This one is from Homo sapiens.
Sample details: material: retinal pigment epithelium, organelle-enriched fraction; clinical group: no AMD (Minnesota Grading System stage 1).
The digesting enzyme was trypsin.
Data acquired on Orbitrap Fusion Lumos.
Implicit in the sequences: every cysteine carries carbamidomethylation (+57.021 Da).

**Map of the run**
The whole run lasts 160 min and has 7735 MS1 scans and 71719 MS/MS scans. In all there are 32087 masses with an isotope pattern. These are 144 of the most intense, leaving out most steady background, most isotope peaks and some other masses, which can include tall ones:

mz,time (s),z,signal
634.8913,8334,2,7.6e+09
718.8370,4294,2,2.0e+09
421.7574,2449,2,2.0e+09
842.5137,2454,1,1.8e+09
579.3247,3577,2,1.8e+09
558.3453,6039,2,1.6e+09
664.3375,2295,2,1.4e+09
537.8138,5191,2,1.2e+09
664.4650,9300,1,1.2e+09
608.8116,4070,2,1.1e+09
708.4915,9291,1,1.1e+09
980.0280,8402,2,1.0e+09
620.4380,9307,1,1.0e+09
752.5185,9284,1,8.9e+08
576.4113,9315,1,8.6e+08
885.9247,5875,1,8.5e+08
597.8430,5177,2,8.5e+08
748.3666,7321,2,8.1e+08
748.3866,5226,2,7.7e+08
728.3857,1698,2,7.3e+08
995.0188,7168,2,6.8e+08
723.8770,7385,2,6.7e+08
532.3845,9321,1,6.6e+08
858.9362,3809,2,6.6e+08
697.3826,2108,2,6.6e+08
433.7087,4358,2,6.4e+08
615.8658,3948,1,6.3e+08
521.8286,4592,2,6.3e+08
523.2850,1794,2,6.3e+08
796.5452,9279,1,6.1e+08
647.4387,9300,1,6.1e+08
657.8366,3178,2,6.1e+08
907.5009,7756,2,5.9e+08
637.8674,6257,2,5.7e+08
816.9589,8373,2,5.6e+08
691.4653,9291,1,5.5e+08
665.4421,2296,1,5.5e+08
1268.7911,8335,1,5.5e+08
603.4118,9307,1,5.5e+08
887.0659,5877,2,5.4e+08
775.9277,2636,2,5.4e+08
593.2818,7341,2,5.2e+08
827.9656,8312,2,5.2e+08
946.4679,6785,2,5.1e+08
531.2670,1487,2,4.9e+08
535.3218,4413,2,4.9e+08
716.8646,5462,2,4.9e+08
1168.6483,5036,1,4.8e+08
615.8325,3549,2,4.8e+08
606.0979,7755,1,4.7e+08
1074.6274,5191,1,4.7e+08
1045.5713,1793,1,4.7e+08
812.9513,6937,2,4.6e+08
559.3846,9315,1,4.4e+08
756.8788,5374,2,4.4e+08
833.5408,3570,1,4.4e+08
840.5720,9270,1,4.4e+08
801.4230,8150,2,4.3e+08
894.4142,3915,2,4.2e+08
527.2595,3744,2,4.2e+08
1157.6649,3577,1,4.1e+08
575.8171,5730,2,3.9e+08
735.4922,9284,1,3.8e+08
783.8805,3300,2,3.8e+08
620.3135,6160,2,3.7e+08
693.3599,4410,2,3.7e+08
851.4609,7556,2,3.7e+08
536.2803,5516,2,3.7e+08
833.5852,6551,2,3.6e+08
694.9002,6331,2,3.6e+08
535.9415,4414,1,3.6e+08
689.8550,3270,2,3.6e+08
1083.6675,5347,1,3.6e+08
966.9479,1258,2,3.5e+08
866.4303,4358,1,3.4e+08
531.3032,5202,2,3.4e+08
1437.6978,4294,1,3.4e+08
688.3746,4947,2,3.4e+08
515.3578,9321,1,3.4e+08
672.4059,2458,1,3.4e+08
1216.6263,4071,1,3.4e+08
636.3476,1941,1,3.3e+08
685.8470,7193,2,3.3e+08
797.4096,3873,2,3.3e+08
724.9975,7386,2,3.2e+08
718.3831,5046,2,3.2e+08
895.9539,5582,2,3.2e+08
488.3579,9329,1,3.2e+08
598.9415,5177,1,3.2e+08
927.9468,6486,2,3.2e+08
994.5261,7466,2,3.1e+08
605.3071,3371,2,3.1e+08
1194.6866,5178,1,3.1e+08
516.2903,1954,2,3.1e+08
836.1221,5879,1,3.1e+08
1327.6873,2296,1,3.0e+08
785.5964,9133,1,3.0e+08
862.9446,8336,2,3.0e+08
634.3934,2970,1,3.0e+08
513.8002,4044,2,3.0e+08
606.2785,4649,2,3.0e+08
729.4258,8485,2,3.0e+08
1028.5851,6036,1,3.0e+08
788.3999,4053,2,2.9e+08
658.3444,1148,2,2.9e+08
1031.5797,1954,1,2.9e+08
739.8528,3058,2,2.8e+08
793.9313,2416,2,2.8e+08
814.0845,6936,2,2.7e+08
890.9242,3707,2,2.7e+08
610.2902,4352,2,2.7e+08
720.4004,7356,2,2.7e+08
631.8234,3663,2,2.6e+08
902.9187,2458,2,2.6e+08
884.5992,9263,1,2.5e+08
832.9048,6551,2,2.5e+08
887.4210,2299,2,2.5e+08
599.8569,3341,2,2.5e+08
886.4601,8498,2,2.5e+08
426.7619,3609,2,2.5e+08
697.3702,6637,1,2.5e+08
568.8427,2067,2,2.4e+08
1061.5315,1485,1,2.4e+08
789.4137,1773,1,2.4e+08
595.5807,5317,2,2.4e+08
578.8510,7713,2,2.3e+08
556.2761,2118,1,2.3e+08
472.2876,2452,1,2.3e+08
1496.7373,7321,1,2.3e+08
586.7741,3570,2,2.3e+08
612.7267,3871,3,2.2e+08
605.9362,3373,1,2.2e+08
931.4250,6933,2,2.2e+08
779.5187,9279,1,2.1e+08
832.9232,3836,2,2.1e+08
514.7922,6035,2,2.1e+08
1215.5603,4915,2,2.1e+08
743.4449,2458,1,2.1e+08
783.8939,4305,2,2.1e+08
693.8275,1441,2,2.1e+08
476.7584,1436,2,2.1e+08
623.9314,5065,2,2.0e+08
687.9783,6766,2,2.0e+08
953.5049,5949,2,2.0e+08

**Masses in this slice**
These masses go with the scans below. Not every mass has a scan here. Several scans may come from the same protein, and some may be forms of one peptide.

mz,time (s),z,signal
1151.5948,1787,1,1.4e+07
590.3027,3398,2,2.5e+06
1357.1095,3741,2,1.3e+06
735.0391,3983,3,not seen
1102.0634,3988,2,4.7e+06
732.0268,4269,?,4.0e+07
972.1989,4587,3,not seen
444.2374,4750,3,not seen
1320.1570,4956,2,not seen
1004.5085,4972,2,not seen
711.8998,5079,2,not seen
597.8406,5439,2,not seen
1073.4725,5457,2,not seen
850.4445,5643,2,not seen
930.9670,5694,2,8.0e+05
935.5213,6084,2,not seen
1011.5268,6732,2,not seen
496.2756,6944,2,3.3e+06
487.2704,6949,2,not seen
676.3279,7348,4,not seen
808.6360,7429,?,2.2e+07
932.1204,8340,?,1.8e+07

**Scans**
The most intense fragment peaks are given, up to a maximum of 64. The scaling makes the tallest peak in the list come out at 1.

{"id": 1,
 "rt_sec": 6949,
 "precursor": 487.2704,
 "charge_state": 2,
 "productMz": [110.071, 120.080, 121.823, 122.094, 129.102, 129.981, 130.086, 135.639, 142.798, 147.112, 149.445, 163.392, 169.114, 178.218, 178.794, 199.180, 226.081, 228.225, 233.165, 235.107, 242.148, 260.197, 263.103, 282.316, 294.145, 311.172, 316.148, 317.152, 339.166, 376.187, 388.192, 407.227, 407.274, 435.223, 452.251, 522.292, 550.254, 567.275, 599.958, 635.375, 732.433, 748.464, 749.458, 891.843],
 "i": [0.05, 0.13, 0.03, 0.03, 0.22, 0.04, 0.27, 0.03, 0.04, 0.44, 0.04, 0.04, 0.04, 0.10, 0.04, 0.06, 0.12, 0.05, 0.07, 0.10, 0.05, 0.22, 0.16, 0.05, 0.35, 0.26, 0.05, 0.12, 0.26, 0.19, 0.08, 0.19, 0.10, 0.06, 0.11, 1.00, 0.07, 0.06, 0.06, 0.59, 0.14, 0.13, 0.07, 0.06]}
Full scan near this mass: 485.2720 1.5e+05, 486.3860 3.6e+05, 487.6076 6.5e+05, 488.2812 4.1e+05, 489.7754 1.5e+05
Suggested sequence: (pyro)-ENLLDFIK
ID confidence: 75%
Could also be: something unlisted 25%
Fragment matches:
120.080 → immonium F
129.102 → y1-H2O
130.086 → y1-NH3
147.112 → y1
226.081 → b2
235.107 → DF-CO internal
260.197 → y2
263.103 → DF internal
311.172 → a3
339.166 → b3
376.187 → LDF internal
435.223 → b4-NH3
452.251 → b4
522.292 → y4
550.254 → b5-NH3
567.275 → b5
635.375 → y5
748.464 → y6

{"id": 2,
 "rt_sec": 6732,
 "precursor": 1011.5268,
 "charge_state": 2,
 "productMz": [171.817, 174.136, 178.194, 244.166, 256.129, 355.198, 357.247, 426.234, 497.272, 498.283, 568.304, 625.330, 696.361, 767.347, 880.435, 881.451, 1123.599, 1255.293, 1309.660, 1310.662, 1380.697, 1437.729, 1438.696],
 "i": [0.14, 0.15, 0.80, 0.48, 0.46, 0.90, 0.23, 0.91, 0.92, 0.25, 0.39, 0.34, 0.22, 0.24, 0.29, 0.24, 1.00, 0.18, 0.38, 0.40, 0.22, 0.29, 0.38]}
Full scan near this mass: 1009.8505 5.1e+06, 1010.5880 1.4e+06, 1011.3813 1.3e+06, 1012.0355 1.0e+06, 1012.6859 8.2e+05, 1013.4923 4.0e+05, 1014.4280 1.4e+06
Suggested sequence: no confident match

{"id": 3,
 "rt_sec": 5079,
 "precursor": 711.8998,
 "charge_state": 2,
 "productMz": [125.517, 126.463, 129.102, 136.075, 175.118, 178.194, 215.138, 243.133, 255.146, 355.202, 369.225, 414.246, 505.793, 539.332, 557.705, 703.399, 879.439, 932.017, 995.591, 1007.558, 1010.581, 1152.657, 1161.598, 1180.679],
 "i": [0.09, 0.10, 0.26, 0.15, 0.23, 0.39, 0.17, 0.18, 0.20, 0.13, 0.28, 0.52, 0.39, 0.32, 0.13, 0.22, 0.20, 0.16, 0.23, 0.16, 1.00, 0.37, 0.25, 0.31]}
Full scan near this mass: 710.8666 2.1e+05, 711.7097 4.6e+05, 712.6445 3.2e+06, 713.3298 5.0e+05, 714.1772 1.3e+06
Suggested sequence: LEGQETLLGLPPR
ID confidence: 90%
Fragment matches:
175.118 → y1
215.138 → a2
243.133 → b2
255.146 → y2-NH3
369.225 → y3
539.332 → y5
703.399 → prec-NH3(2+)
995.591 → y9
1180.679 → y11

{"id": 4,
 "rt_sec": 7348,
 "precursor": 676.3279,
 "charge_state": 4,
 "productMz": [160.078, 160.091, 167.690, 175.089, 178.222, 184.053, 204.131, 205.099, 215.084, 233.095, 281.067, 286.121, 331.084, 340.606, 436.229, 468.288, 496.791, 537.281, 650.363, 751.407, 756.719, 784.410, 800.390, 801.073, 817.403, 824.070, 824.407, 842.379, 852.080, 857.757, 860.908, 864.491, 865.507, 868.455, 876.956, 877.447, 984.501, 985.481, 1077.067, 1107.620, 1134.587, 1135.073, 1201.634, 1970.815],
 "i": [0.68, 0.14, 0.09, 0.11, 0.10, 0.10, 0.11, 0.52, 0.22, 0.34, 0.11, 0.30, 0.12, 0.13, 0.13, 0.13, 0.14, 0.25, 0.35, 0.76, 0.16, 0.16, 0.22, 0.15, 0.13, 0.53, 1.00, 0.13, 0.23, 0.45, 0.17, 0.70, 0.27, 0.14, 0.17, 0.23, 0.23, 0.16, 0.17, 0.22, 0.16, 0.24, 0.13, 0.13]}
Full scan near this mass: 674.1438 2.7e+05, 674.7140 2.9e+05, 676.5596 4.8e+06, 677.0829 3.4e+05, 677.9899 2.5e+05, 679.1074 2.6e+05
Suggested sequence: MTAMDNASKNASEMIDKLTLTFNR
ID confidence: 99%
Fragment matches:
205.099 → a2
215.084 → b2-H2O
233.095 → b2
286.121 → b3-H2O
436.229 → y3
496.791 → y8(2+)
537.281 → y4
650.363 → y5
751.407 → y6
756.719 → y20(3+)
784.410 → y13(2+)
800.390 → y21(3+)
824.070 → y22(3+)
824.407 → y22(3+)+i
857.757 → y23(3+)
864.491 → y7
868.455 → y15-NH3(2+)
876.956 → y15(2+)
984.501 → y17(2+)
1077.067 → y19(2+)
1107.620 → y9
1134.587 → y20(2+)

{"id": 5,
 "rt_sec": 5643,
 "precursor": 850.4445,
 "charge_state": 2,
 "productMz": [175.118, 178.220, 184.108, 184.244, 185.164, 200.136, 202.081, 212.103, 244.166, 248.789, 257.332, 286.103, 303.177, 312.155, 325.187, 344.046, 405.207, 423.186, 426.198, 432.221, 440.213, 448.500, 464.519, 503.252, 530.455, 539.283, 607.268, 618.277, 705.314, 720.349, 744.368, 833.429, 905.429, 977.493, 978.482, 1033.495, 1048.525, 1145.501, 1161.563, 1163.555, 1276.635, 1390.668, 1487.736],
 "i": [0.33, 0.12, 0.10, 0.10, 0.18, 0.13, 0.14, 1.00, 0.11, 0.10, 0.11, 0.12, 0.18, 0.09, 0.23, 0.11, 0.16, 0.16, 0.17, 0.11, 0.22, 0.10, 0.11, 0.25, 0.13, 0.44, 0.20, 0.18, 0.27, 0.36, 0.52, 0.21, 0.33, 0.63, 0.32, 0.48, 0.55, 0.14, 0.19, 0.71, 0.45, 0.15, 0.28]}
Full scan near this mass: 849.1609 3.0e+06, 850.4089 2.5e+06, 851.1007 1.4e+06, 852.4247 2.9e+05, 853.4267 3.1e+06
Suggested sequence: IVPNIDAGSIISDTER
ID confidence: 99%
Fragment matches:
175.118 → y1
184.108 → PN-CO internal
185.164 → a2
212.103 → PN internal
325.187 → PNI internal
405.207 → y3
440.213 → PNID internal
607.268 → y5
720.349 → y6
744.368 → y14(2+)
833.429 → y7
977.493 → y9
1048.525 → y10
1163.555 → y11
1276.635 → y12
1390.668 → y13
1487.736 → y14

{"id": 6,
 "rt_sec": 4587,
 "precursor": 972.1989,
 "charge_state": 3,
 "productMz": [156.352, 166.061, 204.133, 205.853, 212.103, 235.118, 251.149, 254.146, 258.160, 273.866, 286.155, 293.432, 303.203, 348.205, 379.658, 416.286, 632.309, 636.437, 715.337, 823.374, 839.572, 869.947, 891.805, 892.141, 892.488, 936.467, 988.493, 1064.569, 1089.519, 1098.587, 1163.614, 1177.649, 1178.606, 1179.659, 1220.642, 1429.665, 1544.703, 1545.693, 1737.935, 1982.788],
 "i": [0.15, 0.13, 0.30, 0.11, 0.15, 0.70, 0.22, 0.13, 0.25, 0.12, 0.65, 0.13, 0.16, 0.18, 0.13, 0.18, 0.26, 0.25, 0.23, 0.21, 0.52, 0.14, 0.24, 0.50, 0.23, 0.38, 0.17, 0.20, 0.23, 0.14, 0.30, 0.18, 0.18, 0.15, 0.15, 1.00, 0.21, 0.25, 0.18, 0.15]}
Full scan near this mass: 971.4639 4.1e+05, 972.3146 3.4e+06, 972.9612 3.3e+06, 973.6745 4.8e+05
Suggested sequence: IKPHLMSQELPEDWDKQPVKVLVGK
ID confidence: 90%
Fragment matches:
204.133 → y2
303.203 → y3
416.286 → y4
839.572 → y8
891.805 → y23(3+)
892.141 → y23(3+)+i
1064.569 → b9
1163.614 → y20(2+)
1177.649 → b10
1737.935 → y15

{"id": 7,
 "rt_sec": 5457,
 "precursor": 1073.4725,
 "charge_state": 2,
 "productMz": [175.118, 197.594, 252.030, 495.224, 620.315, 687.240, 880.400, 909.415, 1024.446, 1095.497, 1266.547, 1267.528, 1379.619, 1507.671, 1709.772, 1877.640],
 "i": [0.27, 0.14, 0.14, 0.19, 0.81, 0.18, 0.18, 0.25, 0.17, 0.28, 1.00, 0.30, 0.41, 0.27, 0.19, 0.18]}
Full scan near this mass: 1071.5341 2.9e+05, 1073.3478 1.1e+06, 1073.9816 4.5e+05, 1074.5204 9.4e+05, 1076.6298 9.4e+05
Suggested sequence: STFTDSQLGNADMEMTLER
ID confidence: 90%
Fragment matches:
175.118 → y1
880.400 → b8
909.415 → y7
1024.446 → y8
1095.497 → y9
1266.547 → y11
1379.619 → y12
1507.671 → y13
1709.772 → y15

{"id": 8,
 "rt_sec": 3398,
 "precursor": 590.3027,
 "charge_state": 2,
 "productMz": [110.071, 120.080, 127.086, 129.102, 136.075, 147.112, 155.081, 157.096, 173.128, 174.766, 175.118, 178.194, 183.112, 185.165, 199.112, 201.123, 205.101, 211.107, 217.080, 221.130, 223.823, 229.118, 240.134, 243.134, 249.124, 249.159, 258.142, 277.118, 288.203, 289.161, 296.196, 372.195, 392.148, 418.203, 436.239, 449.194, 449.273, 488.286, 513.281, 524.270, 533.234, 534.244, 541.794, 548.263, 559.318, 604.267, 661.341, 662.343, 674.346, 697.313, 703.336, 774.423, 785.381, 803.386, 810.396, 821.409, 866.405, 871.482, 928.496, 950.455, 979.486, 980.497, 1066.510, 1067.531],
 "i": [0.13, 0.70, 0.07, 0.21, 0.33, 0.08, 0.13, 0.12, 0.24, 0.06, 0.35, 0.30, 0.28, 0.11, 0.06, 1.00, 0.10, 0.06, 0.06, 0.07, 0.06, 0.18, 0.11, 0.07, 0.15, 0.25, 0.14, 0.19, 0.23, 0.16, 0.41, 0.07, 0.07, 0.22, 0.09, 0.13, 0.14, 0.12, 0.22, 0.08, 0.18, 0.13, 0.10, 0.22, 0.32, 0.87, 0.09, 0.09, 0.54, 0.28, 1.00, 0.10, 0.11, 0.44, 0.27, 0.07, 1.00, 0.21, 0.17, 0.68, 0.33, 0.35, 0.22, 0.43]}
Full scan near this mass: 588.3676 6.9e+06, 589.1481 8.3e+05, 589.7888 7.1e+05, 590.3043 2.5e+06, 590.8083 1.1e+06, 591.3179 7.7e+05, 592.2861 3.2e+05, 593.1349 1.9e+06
Suggested sequence: LSLYVADENR
ID confidence: 99%
Fragment matches:
136.075 → immonium Y
173.128 → a2
175.118 → y1
183.112 → b2-H2O
201.123 → b2
289.161 → y2
296.196 → b3-H2O
418.203 → y3
533.234 → y4
604.267 → y5
703.336 → y6
866.405 → y7
979.486 → y8
980.497 → y8+i
1066.510 → y9

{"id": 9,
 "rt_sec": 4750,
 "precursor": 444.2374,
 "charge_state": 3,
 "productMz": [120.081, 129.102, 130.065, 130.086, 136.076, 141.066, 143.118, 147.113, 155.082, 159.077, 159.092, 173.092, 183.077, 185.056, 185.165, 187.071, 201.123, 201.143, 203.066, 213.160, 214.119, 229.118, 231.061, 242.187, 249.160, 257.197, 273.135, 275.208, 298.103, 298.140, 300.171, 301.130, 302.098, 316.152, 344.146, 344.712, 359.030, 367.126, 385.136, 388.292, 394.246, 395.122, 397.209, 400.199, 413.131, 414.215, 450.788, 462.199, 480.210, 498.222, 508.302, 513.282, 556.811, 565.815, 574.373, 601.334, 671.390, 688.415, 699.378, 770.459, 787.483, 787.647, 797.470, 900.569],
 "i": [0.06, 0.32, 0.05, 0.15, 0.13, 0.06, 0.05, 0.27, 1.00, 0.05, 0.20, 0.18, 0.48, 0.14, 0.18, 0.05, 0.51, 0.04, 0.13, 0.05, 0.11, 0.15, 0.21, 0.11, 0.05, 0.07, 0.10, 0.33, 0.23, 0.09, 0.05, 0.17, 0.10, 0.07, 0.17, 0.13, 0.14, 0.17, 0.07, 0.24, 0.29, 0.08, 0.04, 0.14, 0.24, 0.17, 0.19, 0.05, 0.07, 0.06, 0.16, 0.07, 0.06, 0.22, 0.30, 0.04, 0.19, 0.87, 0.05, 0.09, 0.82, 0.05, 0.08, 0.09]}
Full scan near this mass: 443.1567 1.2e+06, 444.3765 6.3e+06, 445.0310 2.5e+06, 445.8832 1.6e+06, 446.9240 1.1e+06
Suggested sequence: EADDIVNWLKK
ID confidence: 99%
Fragment matches:
129.102 → y1-H2O
130.086 → y1-NH3
147.113 → y1
159.077 → AD-CO internal
159.092 → immonium W
173.092 → a2
183.077 → b2-H2O
185.165 → IV-CO internal
187.071 → AD internal
201.123 → DI-CO internal
203.066 → DD-CO internal
213.160 → IV internal
214.119 → VN internal
229.118 → DI internal
231.061 → DD internal
242.187 → LK internal
257.197 → y2-H2O
273.135 → NW-CO internal
275.208 → y2
298.103 → b3-H2O
300.171 → WL internal
301.130 → NW internal
302.098 → ADD internal
344.146 → DDI internal
344.712 → y5(2+)
388.292 → y3
394.246 → y6(2+)
400.199 → VNW internal
413.131 → b4-H2O
414.215 → NWL internal
450.788 → y7(2+)
508.302 → y8(2+)
513.282 → IVNW internal
556.811 → y9-H2O(2+)
565.815 → y9(2+)
574.373 → y4
601.334 → y10(2+)
671.390 → y5-NH3
688.415 → y5
770.459 → y6-NH3
787.483 → y6
900.569 → y7

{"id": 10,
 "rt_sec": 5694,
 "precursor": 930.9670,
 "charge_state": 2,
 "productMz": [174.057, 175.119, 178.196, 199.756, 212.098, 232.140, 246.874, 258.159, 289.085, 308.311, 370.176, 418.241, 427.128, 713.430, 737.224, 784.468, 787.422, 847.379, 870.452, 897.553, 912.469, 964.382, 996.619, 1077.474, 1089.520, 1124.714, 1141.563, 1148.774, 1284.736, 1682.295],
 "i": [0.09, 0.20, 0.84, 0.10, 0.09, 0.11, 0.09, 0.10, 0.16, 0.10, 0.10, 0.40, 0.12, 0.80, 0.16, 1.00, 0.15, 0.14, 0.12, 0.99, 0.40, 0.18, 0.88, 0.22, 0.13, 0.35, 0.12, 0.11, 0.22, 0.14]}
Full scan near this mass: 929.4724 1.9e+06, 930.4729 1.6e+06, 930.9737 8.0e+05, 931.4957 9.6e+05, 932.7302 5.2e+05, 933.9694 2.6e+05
Suggested sequence: (ac)-MDSSNCKVIAPLLSQR
ID confidence: 99%
Fragment matches:
174.057 → b1
175.119 → y1
289.085 → b2
713.430 → y6
737.224 → b6
784.468 → y7
897.553 → y8
964.382 → b8
996.619 → y9
1077.474 → b9
1124.714 → y10
1284.736 → y11

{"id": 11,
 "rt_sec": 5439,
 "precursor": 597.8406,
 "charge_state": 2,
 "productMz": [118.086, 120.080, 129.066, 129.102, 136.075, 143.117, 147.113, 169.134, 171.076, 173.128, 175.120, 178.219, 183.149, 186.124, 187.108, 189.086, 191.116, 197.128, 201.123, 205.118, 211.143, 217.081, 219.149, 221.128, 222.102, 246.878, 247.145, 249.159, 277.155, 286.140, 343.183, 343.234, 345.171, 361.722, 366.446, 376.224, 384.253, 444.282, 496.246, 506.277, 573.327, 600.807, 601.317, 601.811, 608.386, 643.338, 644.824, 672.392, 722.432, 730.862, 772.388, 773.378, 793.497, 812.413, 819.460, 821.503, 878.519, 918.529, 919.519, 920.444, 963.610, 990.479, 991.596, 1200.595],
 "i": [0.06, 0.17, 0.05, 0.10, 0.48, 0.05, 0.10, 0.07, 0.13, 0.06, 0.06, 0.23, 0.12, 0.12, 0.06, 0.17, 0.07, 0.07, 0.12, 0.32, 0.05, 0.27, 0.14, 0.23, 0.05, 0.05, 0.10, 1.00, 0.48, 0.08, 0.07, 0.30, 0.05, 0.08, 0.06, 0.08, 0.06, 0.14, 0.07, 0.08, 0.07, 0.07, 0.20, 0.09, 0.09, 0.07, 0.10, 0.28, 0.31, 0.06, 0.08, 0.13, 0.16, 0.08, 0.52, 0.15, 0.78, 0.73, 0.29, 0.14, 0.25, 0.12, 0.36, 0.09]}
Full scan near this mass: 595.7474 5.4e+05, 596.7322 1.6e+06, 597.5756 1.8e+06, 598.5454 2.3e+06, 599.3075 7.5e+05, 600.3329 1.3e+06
Suggested sequence: unknown

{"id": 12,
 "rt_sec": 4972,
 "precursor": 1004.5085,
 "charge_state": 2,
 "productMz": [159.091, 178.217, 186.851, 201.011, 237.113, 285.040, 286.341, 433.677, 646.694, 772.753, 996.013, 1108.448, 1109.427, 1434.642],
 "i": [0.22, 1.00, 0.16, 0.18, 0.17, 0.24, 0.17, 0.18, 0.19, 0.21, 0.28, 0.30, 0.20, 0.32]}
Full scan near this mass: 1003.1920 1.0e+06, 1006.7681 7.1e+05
Suggested sequence: EYTAGREADDIVNWLKK
ID confidence: 60%
Could also be: something unlisted 40%
Fragment matches:
159.091 → immonium W
996.013 → prec-NH3(2+)
1108.448 → b10
1434.642 → b13

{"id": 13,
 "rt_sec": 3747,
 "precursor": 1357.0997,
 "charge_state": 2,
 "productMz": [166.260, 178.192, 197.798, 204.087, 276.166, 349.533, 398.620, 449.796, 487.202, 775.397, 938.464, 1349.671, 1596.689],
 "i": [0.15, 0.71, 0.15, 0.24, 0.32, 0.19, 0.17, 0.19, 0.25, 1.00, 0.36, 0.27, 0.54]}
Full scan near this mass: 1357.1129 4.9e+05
Suggested sequence: EIEDLSQSQSPESETDYPVSTDTR
ID confidence: 60%
Could also be: something unlisted 40%
Fragment matches:
276.166 → y2
487.202 → b4
775.397 → y7
938.464 → y8
1596.689 → y14

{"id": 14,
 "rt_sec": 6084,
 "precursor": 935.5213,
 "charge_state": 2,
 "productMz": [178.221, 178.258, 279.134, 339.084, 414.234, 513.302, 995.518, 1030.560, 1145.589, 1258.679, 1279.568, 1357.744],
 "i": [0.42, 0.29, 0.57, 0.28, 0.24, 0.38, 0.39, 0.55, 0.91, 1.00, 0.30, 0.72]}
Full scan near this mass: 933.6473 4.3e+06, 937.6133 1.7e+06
Suggested sequence: GITAAVVIN(deam)GSVANVGGTLR
ID confidence: 90%
Fragment matches:
414.234 → b5
513.302 → b6
1030.560 → y11
1145.589 → y12
1258.679 → y13
1357.744 → y14

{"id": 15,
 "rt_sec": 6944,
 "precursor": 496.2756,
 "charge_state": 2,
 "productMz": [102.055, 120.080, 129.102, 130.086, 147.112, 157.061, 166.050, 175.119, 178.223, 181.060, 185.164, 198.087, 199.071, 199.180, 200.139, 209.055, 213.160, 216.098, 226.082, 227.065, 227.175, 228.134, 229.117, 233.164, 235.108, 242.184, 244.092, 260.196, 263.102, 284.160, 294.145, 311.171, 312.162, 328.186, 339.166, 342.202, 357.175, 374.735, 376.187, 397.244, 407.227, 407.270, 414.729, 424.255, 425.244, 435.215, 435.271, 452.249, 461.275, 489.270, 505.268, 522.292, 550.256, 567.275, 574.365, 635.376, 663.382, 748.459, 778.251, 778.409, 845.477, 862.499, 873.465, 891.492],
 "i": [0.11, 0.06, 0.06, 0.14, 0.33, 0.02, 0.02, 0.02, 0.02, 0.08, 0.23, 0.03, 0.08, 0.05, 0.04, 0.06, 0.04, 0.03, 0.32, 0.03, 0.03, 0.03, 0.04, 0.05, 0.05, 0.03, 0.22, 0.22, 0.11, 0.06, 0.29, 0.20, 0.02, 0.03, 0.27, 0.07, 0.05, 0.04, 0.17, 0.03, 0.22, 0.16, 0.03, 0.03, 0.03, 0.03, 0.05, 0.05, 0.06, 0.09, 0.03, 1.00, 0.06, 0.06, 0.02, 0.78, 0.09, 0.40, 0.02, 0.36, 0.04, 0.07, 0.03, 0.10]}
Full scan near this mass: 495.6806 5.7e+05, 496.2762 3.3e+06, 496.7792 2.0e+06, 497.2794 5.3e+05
Suggested sequence: ENLLDFIK
ID confidence: 99%
Fragment matches:
102.055 → a1
120.080 → immonium F
129.102 → y1-H2O
130.086 → y1-NH3
147.112 → y1
199.180 → LL-CO internal
200.139 → NL-CO internal
216.098 → a2
226.082 → b2-H2O
227.065 → b2-NH3
227.175 → LL internal
228.134 → NL internal
229.117 → LD internal
235.108 → DF-CO internal
242.184 → y2-H2O
244.092 → b2
260.196 → y2
263.102 → DF internal
339.166 → b3-H2O
342.202 → LLD internal
357.175 → b3
374.735 → y6(2+)
376.187 → LDF internal
407.270 → y3
452.249 → b4-H2O
489.270 → LLDF internal
505.268 → y4-NH3
522.292 → y4
567.275 → b5-H2O
635.376 → y5
748.459 → y6
845.477 → y7-NH3
862.499 → y7
Looks chimeric with: VLDLDLFR [z=2] - y1 175.119, b2 213.160, b3 328.186, y3 435.271, y5 663.382, y6 778.409, y7 891.492

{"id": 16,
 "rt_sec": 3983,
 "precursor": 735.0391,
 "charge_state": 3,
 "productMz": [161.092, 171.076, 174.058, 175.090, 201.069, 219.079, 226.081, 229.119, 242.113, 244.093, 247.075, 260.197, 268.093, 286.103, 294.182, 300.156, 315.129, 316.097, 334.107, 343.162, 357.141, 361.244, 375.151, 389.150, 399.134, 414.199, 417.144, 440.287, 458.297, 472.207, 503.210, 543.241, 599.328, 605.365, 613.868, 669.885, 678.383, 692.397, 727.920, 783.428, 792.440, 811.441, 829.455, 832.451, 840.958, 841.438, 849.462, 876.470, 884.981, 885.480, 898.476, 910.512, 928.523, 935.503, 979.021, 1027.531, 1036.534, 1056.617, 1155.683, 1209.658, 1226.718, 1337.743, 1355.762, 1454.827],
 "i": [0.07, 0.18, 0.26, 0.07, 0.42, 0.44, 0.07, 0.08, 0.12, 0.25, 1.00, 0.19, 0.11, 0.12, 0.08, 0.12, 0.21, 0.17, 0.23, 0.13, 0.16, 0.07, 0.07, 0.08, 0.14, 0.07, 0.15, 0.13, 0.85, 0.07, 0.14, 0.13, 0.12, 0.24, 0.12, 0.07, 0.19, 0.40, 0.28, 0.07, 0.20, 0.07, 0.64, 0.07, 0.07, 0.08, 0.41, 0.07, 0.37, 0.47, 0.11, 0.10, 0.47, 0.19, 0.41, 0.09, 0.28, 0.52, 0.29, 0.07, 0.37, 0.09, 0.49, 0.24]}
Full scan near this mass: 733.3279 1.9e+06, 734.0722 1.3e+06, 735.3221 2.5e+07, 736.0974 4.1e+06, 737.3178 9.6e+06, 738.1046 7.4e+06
Suggested sequence: MDSTANEVEAVKVHSFPTLK
ID confidence: 99%
Fragment matches:
219.079 → a2
226.081 → NE-H2O internal
229.119 → EV internal
244.093 → NE internal
247.075 → b2
260.197 → y2
294.182 → y5-H2O(2+)
300.156 → VEA internal
315.129 → ANE internal
316.097 → b3-H2O
334.107 → b3
343.162 → NEV internal
361.244 → y3
375.151 → DSTA internal
414.199 → ANEV internal
417.144 → b4-H2O
440.287 → y4-H2O
458.297 → y4
605.365 → y5
613.868 → y11(2+)
678.383 → y12(2+)
692.397 → y6
727.920 → y13(2+)
783.428 → y14-H2O(2+)
792.440 → y14(2+)
811.441 → y7-H2O
829.455 → y7
840.958 → y15-NH3(2+)
849.462 → y15(2+)
876.470 → y16-NH3(2+)
884.981 → y16(2+)
885.480 → y16(2+)+i
910.512 → y8-H2O
928.523 → y8
935.503 → y17(2+)
979.021 → y18(2+)
1027.531 → y19-H2O(2+)
1036.534 → y19(2+)
1056.617 → y9
1155.683 → y10
1226.718 → y11
1337.743 → y12-H2O
1355.762 → y12
1454.827 → y13

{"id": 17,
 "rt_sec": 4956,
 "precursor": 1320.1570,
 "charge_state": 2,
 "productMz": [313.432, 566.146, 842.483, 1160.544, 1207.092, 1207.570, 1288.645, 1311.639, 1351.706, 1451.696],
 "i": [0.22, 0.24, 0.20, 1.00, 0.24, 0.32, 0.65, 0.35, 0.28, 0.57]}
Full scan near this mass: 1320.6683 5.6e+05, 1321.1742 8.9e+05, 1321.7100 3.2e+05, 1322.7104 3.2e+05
Suggested sequence: LITLEEEMTKYKPESEELTAER
ID confidence: 60%
Could also be: something unlisted 40%
Fragment matches:
1160.544 → y10
1207.092 → y20(2+)
1288.645 → y11
1311.639 → prec-NH3(2+)
1351.706 → b11
1451.696 → y12

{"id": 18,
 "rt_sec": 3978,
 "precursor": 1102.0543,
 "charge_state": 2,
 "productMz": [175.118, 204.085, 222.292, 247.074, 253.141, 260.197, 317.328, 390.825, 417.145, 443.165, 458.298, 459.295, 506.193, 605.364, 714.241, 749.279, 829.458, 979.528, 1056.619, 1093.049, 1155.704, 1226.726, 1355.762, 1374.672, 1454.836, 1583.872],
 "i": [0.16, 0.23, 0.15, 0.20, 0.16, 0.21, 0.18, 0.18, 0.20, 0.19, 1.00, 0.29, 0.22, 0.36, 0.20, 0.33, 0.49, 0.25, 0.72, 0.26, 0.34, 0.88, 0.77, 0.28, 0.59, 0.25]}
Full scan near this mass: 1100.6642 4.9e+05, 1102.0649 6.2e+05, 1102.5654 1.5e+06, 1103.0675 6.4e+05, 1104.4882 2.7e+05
The same neutral mass as scan 16, in a different charge state and at about the same time. Recurring here: that scan's y4, y5, y7, y9, y10, y11, y12 and y13.
Suggested sequence: MDSTANEVEAVKVHSFPTLK
ID confidence: 99%
Fragment matches:
247.074 → b2
260.197 → y2
417.145 → b4-H2O
458.298 → y4
506.193 → b5
605.364 → y5
749.279 → b7
829.458 → y7
1056.619 → y9
1093.049 → prec-H2O(2+)
1155.704 → y10
1226.726 → y11
1355.762 → y12
1374.672 → b13
1454.836 → y13
1583.872 → y14

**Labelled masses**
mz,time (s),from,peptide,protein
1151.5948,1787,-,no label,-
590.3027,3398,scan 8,LSLYVADENR,NEDD4L
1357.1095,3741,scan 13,EIEDLSQSQSPESETDYPVSTDTR (uncertain),"NBEA, if the peptide is right"
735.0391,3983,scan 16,MDSTANEVEAVKVHSFPTLK,P4HB
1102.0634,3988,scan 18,MDSTANEVEAVKVHSFPTLK,P4HB
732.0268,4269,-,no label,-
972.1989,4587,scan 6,IKPHLMSQELPEDWDKQPVKVLVGK,P4HB
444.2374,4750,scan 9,EADDIVNWLKK,P4HB
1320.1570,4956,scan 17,LITLEEEMTKYKPESEELTAER (uncertain),"P4HB, if the peptide is right"
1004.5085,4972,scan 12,EYTAGREADDIVNWLKK (uncertain),"P4HB, if the peptide is right"
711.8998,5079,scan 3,LEGQETLLGLPPR,PDZD8
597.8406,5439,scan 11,no label,-
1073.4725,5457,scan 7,STFTDSQLGNADMEMTLER,PKP2
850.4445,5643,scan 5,IVPNIDAGSIISDTER,NBEA
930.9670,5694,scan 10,(ac)-MDSSNCKVIAPLLSQR,KCNJ13
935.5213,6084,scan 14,GITAAVVIN(deam)GSVANVGGTLR,ACOT1
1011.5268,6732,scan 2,no label,-
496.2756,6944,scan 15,ENLLDFIK,P4HB
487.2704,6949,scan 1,(pyro)-ENLLDFIK (uncertain),"P4HB, if the peptide is right"
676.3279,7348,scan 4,MTAMDNASKNASEMIDKLTLTFNR,ATP5F1C
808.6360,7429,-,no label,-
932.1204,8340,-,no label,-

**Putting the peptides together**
- Scans 6, 9, 15, 16 and 18: 4 peptides of Protein disulfide-isomerase (P4HB, P07237). These scans cover residues 121-131, 223-230, 351-375 and 425-444 of its 508 residues. Scans 1, 12 and 17 may belong here too.